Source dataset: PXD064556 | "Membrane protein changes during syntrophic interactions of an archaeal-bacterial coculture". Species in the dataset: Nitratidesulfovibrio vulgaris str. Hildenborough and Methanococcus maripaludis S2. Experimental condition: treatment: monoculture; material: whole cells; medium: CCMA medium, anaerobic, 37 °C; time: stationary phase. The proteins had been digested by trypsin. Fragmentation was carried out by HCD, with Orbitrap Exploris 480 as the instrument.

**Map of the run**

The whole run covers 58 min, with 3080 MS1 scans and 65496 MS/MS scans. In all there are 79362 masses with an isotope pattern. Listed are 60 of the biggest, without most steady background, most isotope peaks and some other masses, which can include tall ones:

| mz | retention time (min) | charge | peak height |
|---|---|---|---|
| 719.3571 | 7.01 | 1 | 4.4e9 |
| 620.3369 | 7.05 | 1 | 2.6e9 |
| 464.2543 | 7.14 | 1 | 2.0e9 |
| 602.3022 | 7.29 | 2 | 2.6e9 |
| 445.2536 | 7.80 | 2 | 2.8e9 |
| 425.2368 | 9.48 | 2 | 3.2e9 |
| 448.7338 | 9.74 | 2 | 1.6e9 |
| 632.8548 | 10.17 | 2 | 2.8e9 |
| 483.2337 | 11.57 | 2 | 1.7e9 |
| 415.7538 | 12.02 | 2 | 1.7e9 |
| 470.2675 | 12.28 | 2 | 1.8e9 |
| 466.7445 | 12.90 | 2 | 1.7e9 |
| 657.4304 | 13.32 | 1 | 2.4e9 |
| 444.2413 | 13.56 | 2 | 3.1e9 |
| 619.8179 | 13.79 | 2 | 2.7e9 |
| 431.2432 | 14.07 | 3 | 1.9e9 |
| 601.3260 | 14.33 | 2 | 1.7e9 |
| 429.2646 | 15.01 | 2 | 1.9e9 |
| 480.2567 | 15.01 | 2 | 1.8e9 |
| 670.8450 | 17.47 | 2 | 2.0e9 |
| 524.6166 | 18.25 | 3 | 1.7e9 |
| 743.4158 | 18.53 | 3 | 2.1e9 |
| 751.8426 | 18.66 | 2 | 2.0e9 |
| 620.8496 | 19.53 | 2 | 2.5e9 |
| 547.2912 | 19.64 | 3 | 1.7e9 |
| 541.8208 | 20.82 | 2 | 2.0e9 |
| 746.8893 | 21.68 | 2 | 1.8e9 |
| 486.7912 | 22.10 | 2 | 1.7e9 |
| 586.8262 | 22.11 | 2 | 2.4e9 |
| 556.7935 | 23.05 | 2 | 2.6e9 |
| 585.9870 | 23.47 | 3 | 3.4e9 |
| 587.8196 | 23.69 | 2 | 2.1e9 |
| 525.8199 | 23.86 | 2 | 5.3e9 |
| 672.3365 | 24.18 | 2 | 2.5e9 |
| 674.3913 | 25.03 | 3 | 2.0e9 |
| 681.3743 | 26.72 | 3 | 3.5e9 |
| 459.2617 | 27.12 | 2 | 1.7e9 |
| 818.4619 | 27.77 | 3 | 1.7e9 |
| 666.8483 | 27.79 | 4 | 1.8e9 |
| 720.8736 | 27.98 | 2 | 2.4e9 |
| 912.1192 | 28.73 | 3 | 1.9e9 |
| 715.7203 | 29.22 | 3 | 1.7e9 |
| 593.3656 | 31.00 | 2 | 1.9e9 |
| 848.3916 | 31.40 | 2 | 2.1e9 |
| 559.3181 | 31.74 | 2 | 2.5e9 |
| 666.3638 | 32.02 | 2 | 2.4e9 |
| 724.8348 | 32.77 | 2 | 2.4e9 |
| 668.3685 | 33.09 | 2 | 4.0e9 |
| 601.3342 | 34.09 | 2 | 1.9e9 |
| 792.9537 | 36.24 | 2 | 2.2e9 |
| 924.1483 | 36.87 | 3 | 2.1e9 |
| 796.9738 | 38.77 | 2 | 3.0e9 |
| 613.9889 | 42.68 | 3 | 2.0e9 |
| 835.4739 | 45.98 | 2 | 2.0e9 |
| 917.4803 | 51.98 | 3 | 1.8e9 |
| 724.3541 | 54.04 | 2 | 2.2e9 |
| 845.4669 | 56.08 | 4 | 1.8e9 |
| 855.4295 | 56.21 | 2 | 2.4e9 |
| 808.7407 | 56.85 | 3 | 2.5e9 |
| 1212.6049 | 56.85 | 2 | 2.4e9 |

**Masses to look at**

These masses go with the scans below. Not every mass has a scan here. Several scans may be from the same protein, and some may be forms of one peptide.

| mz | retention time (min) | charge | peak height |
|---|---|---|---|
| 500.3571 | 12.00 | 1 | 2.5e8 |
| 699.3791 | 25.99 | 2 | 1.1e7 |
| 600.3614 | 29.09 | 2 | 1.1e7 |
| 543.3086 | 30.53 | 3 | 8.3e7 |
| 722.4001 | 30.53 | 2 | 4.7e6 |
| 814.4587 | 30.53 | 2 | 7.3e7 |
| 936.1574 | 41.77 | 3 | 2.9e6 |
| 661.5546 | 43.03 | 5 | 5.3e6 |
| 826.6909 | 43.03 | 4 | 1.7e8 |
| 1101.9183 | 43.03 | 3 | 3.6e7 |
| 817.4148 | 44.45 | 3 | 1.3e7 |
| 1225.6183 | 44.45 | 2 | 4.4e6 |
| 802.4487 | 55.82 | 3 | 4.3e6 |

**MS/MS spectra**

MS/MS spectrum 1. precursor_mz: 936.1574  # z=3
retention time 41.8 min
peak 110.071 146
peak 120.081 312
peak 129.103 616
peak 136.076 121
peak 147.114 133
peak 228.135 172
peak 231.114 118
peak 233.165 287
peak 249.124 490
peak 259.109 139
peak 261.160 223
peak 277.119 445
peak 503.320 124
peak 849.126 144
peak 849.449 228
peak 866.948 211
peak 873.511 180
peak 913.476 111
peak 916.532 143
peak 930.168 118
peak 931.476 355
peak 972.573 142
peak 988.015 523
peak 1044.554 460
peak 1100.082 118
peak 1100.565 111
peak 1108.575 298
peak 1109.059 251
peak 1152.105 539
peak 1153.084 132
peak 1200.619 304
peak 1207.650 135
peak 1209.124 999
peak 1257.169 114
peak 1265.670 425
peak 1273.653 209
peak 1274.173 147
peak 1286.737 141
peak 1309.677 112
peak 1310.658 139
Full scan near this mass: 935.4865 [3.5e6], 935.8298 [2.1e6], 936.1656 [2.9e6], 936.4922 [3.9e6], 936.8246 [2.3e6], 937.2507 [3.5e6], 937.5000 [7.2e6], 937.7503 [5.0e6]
Fragment matches: [(147.114, "y1"), (503.320, "y4"), (916.532, "y8"), (866.948, "y15++"), (931.476, "y16++"), (988.015, "y17++"), (1044.554, "y18++"), (1108.575, "y19++"), (1152.105, "y20++"), (1209.124, "y21++"), (1265.670, "y22++"), (277.119, "b2"), (129.103, "y1-H2O"), (1100.082, "y19-NH3++"), (1200.619, "y21-NH3++"), (1257.169, "y22-NH3++"), (259.109, "b2-H2O"), (249.124, "a2"), (228.135, "int(IN)"), (233.165, "int(FI-CO)"), (261.160, "int(FI)"), (120.081, "F immonium")]
Proposed peptide: EFINSQLLETLDRDTDAWGVKVEK
Confidence: highly likely, 90%
Protein: Band 7 protein:Stomatin (MMP1036, Q6LYF5)

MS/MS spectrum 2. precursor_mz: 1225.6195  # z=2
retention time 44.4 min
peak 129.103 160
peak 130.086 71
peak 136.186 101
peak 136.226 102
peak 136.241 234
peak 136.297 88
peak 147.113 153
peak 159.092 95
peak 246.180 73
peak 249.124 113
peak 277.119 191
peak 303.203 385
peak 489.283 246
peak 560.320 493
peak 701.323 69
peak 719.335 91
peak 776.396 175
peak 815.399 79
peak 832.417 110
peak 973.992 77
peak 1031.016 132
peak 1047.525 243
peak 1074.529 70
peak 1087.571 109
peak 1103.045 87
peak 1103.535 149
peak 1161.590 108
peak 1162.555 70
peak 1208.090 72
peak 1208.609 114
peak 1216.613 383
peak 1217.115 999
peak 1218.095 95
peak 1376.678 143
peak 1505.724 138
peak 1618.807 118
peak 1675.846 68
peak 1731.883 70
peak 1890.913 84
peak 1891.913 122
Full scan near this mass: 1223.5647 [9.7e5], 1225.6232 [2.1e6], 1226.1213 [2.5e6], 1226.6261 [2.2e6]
Compared with scan 1, the neutral mass is about 356.23 Da lighter. The peaks in common include that scan's b2 and y1. Shifted by that mass, divided by the ion's charge: that scan's y8 to 560.320 (y5 here), y20++ to 973.992 (y17++ here), y21++ to 1031.016 (y18++ here), y22++ to 1087.571 (y19++ here).
Fragment matches: [(147.113, "y1"), (246.180, "y2"), (303.203, "y3"), (489.283, "y4"), (560.320, "y5"), (776.396, "y7"), (1047.525, "y9"), (1162.555, "y10"), (1376.678, "y12"), (1505.724, "y13"), (1618.807, "y14"), (1731.883, "y15"), (973.992, "y17++"), (1031.016, "y18++"), (1087.571, "y19++"), (277.119, "b2"), (719.335, "b6"), (832.417, "b7"), (1890.913, "b16"), (129.103, "y1-H2O"), (130.086, "y1-NH3"), (701.323, "b6-H2O"), (815.399, "b7-NH3"), (249.124, "a2"), (1216.613, "precursor-H2O++"), (1217.115, "precursor-NH3++"), (159.092, "W immonium"), (1891.913, "b16 M+1")]
Proposed peptide: EFINSQLLETLDRDTDAWGVK
Confidence: almost certain, 99%
Protein: Band 7 protein:Stomatin (MMP1036, Q6LYF5)

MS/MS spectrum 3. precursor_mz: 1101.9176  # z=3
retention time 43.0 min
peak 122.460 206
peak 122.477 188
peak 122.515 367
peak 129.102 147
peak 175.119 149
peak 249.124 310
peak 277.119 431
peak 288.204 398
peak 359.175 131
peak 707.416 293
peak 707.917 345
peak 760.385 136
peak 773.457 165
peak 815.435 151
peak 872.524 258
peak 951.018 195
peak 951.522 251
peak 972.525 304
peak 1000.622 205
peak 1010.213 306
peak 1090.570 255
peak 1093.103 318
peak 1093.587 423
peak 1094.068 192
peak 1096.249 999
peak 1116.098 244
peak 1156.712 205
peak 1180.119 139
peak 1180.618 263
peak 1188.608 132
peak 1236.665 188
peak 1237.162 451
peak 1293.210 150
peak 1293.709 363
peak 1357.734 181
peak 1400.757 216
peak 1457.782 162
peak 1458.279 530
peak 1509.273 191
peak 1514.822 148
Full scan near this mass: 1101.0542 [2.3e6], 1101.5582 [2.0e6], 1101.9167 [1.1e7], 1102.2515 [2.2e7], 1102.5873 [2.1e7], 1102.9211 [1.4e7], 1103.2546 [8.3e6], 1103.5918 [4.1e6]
Compared with scan 1, the neutral mass is about 497.28 Da heavier. Shared peaks include that scan's b2. Moved by the same mass, divided by the ion's charge: scan 1's y4 to 1000.622 (y8 here), y16++ to 1180.119 (y20++ here), y17++ to 1236.665 (y21++ here), y18++ to 1293.210 (y22++ here), y20++ to 1400.757 (y24++ here).
Fragment matches: [(175.119, "y1"), (288.204, "y2"), (773.457, "y6"), (872.524, "y7"), (1000.622, "y8"), (1156.712, "y10"), (707.416, "y12++"), (951.018, "y16++"), (1180.119, "y20++"), (1236.665, "y21++"), (1293.210, "y22++"), (1400.757, "y24++"), (1457.782, "y25++"), (277.119, "b2"), (249.124, "a2"), (1096.249, "precursor-NH3+++"), (707.917, "y12++ M+1"), (951.522, "y16++ M+1"), (1180.618, "y20++ M+1"), (1237.162, "y21++ M+1"), (1293.709, "y22++ M+1"), (1458.279, "y25++ M+1")]
Proposed peptide: EFINSQLLETLDRDTDAWGVKVEKVELR
Confidence: almost certain, 99%
Protein: Band 7 protein:Stomatin (MMP1036, Q6LYF5)

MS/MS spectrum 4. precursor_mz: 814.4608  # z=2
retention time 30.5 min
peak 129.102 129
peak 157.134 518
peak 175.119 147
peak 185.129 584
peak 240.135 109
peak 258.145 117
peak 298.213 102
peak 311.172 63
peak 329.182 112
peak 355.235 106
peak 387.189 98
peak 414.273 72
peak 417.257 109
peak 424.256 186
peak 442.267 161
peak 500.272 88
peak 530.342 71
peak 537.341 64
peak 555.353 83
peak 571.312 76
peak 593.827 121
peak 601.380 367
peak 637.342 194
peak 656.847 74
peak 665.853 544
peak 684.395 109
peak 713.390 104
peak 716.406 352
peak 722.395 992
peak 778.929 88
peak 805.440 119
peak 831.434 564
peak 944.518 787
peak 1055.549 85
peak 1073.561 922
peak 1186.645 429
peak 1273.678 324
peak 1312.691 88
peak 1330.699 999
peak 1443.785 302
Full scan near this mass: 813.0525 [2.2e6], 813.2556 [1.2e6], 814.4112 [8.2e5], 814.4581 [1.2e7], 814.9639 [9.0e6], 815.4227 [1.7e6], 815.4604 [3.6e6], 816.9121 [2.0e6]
Fragment matches: [(175.119, "y1"), (417.257, "y3"), (530.342, "y4"), (601.380, "y5"), (716.406, "y6"), (831.434, "y7"), (944.518, "y8"), (1073.561, "y9"), (1186.645, "y10"), (593.827, "y10++"), (1273.678, "y11"), (637.342, "y11++"), (1330.699, "y12"), (665.853, "y12++"), (1443.785, "y13"), (722.395, "y13++"), (185.129, "b2"), (298.213, "b3"), (355.235, "b4"), (442.267, "b5"), (555.353, "b6"), (684.395, "b7"), (1055.549, "y9-H2O"), (1312.691, "y12-H2O"), (656.847, "y12-H2O++"), (713.390, "y13-H2O++"), (424.256, "b5-H2O"), (537.341, "b6-H2O"), (157.134, "a2"), (414.273, "a5"), (240.135, "int(IGS-H2O)"), (258.145, "int(IGS)"), (387.189, "int(GSLE)")]
Proposed peptide: AIIGSLELDDALNKR
Confidence: almost certain, 99%
Protein: Band 7 protein:Stomatin (MMP1036, Q6LYF5)

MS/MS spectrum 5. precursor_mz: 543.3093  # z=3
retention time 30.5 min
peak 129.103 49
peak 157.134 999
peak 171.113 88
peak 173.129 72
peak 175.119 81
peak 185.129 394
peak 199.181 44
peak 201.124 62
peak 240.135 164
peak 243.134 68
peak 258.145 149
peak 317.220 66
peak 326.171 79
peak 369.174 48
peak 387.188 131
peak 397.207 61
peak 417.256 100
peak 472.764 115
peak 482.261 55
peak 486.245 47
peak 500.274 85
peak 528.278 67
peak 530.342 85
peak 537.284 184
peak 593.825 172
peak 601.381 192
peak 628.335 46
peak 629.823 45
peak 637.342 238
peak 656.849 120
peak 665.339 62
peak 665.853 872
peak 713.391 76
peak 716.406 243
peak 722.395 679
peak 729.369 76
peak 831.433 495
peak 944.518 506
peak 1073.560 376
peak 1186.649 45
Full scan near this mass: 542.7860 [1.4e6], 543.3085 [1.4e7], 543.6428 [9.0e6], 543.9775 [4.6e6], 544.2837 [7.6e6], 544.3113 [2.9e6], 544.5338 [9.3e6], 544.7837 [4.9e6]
Same neutral mass as scan 4, in a different charge state and at about the same time. Recurring here: that scan's y7, y8, y9, y10, y10++, y11++, y12++ and y13++.
Fragment matches: [(175.119, "y1"), (417.256, "y3"), (530.342, "y4"), (601.381, "y5"), (716.406, "y6"), (831.433, "y7"), (944.518, "y8"), (472.764, "y8++"), (1073.560, "y9"), (537.284, "y9++"), (1186.649, "y10"), (593.825, "y10++"), (637.342, "y11++"), (665.853, "y12++"), (722.395, "y13++"), (185.129, "b2"), (528.278, "y9-H2O++"), (628.335, "y11-H2O++"), (656.849, "y12-H2O++"), (713.391, "y13-H2O++"), (157.134, "a2"), (171.113, "int(IG)"), (173.129, "int(SL-CO)"), (201.124, "int(SL)"), (240.135, "int(IGS-H2O)"), (243.134, "int(LE)"), (258.145, "int(IGS)"), (387.188, "int(GSLE)")]
Proposed peptide: AIIGSLELDDALNKR
Confidence: almost certain, 99%
Protein: Band 7 protein:Stomatin (MMP1036, Q6LYF5)

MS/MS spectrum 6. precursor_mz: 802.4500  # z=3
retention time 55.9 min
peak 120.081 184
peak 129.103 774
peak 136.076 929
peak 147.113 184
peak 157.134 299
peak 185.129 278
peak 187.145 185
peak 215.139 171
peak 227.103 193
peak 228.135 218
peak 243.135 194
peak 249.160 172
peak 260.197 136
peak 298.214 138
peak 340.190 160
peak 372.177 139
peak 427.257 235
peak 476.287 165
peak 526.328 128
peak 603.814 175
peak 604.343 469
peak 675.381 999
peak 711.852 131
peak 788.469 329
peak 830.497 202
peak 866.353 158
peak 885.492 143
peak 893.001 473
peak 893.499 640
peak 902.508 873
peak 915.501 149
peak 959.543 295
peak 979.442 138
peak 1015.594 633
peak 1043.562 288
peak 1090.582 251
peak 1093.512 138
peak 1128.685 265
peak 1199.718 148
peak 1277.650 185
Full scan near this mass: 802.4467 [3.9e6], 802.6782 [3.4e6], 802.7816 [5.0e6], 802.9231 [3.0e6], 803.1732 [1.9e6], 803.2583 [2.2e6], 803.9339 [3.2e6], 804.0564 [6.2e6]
Fragment matches: [(476.287, "y4"), (604.343, "y5"), (675.381, "y6"), (788.469, "y7"), (902.508, "y8"), (1015.594, "y9"), (1128.685, "y10"), (1199.718, "y11"), (185.129, "b2"), (298.214, "b3"), (427.257, "b4"), (526.328, "b5"), (915.501, "b8"), (1043.562, "b9"), (1277.650, "b11"), (885.492, "y8-NH3"), (157.134, "a2"), (215.139, "int(LE-CO)"), (228.135, "int(VQ)"), (243.135, "int(LE)"), (120.081, "F immonium"), (136.076, "Y immonium")]
Proposed peptide: AILEVQNFQYAIINLAQTSLR
Confidence: almost certain, 99%
Protein: Band 7 protein:Stomatin (MMP1036, Q6LYF5)

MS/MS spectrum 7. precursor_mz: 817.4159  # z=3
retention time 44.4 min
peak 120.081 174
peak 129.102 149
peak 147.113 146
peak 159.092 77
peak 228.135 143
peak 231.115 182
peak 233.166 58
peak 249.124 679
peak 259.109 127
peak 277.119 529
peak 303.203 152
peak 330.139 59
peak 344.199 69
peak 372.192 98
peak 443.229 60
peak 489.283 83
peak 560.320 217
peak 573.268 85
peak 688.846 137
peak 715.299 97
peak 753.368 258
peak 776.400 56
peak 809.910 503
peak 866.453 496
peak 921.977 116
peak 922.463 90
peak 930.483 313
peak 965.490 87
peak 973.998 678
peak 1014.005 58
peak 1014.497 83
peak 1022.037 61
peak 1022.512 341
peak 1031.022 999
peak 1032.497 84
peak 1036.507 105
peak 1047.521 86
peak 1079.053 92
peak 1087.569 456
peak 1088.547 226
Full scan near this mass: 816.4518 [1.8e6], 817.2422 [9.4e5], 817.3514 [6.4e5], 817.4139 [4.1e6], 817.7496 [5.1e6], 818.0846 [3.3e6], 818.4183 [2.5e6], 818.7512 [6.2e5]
Same neutral mass as scan 2, in a different charge state and at about the same time. Recurring here: scan 2's y3, y4, y5, y7, y9, y17++, y18++ and y19++.
Fragment matches: [(147.113, "y1"), (303.203, "y3"), (489.283, "y4"), (560.320, "y5"), (776.400, "y7"), (1047.521, "y9"), (688.846, "y12++"), (753.368, "y13++"), (809.910, "y14++"), (866.453, "y15++"), (930.483, "y16++"), (973.998, "y17++"), (1031.022, "y18++"), (1087.569, "y19++"), (277.119, "b2"), (129.102, "y1-H2O"), (921.977, "y16-NH3++"), (965.490, "y17-NH3++"), (1022.512, "y18-NH3++"), (1079.053, "y19-NH3++"), (259.109, "b2-H2O"), (372.192, "b3-H2O"), (573.268, "b5-H2O"), (249.124, "a2"), (228.135, "int(IN)"), (330.139, "int(NSQ)"), (443.229, "int(INSQ)"), (120.081, "F immonium"), (159.092, "W immonium")]
Proposed peptide: EFINSQLLETLDRDTDAWGVK
Confidence: almost certain, 99%
Protein: Band 7 protein:Stomatin (MMP1036, Q6LYF5)

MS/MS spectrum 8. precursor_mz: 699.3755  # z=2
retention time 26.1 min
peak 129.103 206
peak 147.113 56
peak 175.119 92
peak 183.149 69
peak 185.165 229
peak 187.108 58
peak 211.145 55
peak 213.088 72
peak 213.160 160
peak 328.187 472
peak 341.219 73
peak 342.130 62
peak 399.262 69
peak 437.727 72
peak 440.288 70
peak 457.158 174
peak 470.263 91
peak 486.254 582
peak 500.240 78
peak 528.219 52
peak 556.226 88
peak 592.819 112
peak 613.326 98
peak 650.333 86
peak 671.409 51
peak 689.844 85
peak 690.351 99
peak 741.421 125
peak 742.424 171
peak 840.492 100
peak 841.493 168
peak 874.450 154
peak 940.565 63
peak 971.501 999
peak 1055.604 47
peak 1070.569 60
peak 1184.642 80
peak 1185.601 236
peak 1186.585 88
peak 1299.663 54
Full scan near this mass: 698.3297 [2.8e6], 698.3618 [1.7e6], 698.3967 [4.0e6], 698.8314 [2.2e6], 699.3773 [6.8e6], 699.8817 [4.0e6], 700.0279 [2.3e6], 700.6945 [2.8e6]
Fragment matches: [(175.119, "y1"), (874.450, "y7"), (437.727, "y7++"), (971.501, "y8"), (486.254, "y8++"), (1070.569, "y9"), (1185.601, "y10"), (213.160, "b2"), (328.187, "b3"), (185.165, "a2")]
Proposed peptide: VIDVPPQEMITR
Confidence: highly likely, 90%
Protein: Band 7 protein:Stomatin (MMP1036, Q6LYF5)

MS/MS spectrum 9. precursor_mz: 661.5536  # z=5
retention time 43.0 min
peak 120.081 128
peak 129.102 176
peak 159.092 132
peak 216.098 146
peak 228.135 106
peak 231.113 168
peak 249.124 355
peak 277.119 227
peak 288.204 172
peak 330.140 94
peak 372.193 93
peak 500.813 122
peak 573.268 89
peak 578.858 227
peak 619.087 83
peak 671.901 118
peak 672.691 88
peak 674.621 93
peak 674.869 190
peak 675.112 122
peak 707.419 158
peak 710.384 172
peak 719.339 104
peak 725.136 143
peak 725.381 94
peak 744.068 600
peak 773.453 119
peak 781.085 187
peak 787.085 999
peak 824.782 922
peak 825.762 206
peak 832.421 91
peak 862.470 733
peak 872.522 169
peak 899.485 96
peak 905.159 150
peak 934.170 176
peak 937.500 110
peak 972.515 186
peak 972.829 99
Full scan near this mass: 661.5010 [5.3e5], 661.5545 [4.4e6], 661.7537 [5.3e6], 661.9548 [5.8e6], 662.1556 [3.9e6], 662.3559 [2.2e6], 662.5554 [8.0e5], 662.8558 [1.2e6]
Same neutral mass as scan 3, in a different charge state and at about the same time. The peaks in common include that scan's b2, y2, y6, y7 and y12++.
Fragment matches: [(288.204, "y2"), (773.453, "y6"), (872.522, "y7"), (500.813, "y8++"), (578.858, "y10++"), (671.901, "y11++"), (707.419, "y12++"), (672.691, "y17+++"), (710.384, "y18+++"), (744.068, "y19+++"), (787.085, "y20+++"), (824.782, "y21+++"), (862.470, "y22+++"), (905.159, "y23+++"), (934.170, "y24+++"), (277.119, "b2"), (719.339, "b6"), (832.421, "b7"), (372.193, "b3-H2O"), (573.268, "b5-H2O"), (249.124, "a2"), (216.098, "int(SQ)"), (228.135, "int(IN)"), (330.140, "int(NSQ)"), (120.081, "F immonium"), (159.092, "W immonium")]
Proposed peptide: EFINSQLLETLDRDTDAWGVKVEKVELR
Confidence: almost certain, 99%
Protein: Band 7 protein:Stomatin (MMP1036, Q6LYF5)

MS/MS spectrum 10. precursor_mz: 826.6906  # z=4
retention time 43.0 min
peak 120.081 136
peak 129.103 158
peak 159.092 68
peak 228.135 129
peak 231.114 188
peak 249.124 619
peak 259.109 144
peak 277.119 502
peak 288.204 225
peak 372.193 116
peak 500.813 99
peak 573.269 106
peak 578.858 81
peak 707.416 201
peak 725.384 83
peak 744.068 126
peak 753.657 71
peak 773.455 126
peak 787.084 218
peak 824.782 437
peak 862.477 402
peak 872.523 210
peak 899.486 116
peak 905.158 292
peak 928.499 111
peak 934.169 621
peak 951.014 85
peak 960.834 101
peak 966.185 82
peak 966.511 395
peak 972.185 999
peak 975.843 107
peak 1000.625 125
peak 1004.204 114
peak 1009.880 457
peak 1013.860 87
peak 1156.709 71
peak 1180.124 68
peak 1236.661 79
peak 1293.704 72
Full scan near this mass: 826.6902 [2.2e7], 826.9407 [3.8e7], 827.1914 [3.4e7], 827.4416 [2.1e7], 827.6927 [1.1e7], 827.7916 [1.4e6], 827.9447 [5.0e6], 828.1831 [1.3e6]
The same neutral mass as scan 9, at another charge and at about the same time. The peaks in common include scan 9's y10++, y12++, y19+++, y20+++, y21+++, y22+++, y23+++ and y24+++.
Fragment matches: [(288.204, "y2"), (773.455, "y6"), (872.523, "y7"), (1000.625, "y8"), (500.813, "y8++"), (1156.709, "y10"), (578.858, "y10++"), (707.416, "y12++"), (951.014, "y16++"), (744.068, "y19+++"), (1180.124, "y20++"), (787.084, "y20+++"), (1236.661, "y21++"), (824.782, "y21+++"), (862.477, "y22+++"), (905.158, "y23+++"), (934.169, "y24+++"), (972.185, "y25+++"), (1009.880, "y26+++"), (277.119, "b2"), (259.109, "b2-H2O"), (372.193, "b3-H2O"), (573.269, "b5-H2O"), (249.124, "a2"), (228.135, "int(IN)"), (120.081, "F immonium"), (159.092, "W immonium")]
Proposed peptide: EFINSQLLETLDRDTDAWGVKVEKVELR
Confidence: almost certain, 99%
Protein: Band 7 protein:Stomatin (MMP1036, Q6LYF5)

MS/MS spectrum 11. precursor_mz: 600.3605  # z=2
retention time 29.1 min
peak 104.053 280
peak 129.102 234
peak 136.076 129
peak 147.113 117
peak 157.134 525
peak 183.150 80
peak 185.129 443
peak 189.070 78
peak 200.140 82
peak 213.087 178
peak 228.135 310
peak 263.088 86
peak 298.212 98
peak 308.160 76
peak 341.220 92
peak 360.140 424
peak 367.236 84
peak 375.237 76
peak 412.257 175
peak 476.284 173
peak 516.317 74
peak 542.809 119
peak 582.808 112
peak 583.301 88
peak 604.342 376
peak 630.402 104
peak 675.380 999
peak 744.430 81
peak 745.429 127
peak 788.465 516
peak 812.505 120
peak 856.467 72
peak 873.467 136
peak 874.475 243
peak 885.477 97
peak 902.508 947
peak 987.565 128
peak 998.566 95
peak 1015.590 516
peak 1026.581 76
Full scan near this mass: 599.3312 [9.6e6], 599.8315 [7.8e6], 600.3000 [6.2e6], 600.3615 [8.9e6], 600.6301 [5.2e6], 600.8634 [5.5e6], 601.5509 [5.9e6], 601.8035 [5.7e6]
Against scan 6, the neutral mass is about 1205.62 Da lighter. Shared peaks include that scan's b2, b3, y4, y5, y6, y7, y8 and y9.
Fragment matches: [(375.237, "y3"), (476.284, "y4"), (604.342, "y5"), (675.380, "y6"), (788.465, "y7"), (902.508, "y8"), (1015.590, "y9"), (185.129, "b2"), (298.212, "b3"), (412.257, "b4"), (885.477, "y8-NH3"), (998.566, "y9-NH3"), (157.134, "a2"), (200.140, "int(IN-CO)"), (228.135, "int(IN)"), (341.220, "int(IIN)")]
Proposed peptide: AIINLAQTSLR
Confidence: almost certain, 99%
Protein: Band 7 protein:Stomatin (MMP1036, Q6LYF5)

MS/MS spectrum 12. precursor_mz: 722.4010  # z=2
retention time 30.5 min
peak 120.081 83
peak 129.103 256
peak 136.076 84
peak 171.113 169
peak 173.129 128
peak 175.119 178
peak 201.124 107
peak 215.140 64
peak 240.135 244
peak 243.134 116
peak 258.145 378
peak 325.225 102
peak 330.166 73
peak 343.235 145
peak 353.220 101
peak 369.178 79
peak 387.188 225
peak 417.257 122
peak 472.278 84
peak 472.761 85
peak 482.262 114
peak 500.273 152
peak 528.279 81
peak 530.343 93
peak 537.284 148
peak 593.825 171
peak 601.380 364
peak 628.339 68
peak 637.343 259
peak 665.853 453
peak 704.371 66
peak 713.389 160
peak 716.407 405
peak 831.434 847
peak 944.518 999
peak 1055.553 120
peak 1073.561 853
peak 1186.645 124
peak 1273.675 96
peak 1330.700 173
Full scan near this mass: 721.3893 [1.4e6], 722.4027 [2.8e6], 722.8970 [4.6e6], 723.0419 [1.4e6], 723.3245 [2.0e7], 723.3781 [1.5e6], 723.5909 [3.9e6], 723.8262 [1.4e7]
Relative to scan 5, the neutral mass is about 184.12 Da lighter. The two peak together, so the shorter may have broken off the longer in the ion source. The peaks in common include scan 5's y8, y8++, y9, y9++, y10, y10++, y11++ and y12++.
Fragment matches: [(175.119, "y1"), (417.257, "y3"), (530.343, "y4"), (601.380, "y5"), (716.407, "y6"), (831.434, "y7"), (944.518, "y8"), (472.761, "y8++"), (1073.561, "y9"), (537.284, "y9++"), (1186.645, "y10"), (593.825, "y10++"), (1273.675, "y11"), (637.343, "y11++"), (1330.700, "y12"), (665.853, "y12++"), (171.113, "b2"), (258.145, "b3"), (500.273, "b5"), (1055.553, "y9-H2O"), (528.279, "y9-H2O++"), (628.339, "y11-H2O++"), (240.135, "b3-H2O"), (353.220, "b4-H2O"), (482.262, "b5-H2O"), (472.278, "a5"), (713.389, "precursor-H2O++"), (173.129, "int(SL-CO)"), (201.124, "int(SL)"), (215.140, "int(LE-CO)"), (243.134, "int(LE)"), (330.166, "int(SLE)"), (387.188, "int(GSLE)")]
Proposed peptide: IGSLELDDALNKR
Confidence: almost certain, 99%
Protein: Band 7 protein:Stomatin (MMP1036, Q6LYF5)

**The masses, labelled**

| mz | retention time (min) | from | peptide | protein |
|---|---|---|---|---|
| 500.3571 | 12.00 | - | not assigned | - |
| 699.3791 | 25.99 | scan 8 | VIDVPPQEMITR | Band 7 protein:Stomatin (Q6LYF5) |
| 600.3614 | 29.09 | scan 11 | AIINLAQTSLR | Band 7 protein:Stomatin (Q6LYF5) |
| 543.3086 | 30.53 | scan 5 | AIIGSLELDDALNKR | Band 7 protein:Stomatin (Q6LYF5) |
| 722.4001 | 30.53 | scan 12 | IGSLELDDALNKR | Band 7 protein:Stomatin (Q6LYF5) |
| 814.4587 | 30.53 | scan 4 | AIIGSLELDDALNKR | Band 7 protein:Stomatin (Q6LYF5) |
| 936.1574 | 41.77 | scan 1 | EFINSQLLETLDRDTDAWGVKVEK | Band 7 protein:Stomatin (Q6LYF5) |
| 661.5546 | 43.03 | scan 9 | EFINSQLLETLDRDTDAWGVKVEKVELR | Band 7 protein:Stomatin (Q6LYF5) |
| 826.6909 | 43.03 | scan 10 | EFINSQLLETLDRDTDAWGVKVEKVELR | Band 7 protein:Stomatin (Q6LYF5) |
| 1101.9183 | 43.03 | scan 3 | EFINSQLLETLDRDTDAWGVKVEKVELR | Band 7 protein:Stomatin (Q6LYF5) |
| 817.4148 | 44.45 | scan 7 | EFINSQLLETLDRDTDAWGVK | Band 7 protein:Stomatin (Q6LYF5) |
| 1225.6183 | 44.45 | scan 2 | EFINSQLLETLDRDTDAWGVK | Band 7 protein:Stomatin (Q6LYF5) |
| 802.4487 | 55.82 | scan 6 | AILEVQNFQYAIINLAQTSLR | Band 7 protein:Stomatin (Q6LYF5) |

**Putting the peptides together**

- Scans 1, 2, 3, 4, 5, 6, 7, 8, 9, 10, 11 and 12: 8 peptides of Band 7 protein:Stomatin (MMP1036, Q6LYF5). These scans cover residues 65-76 and 97-160 of its 268 residues.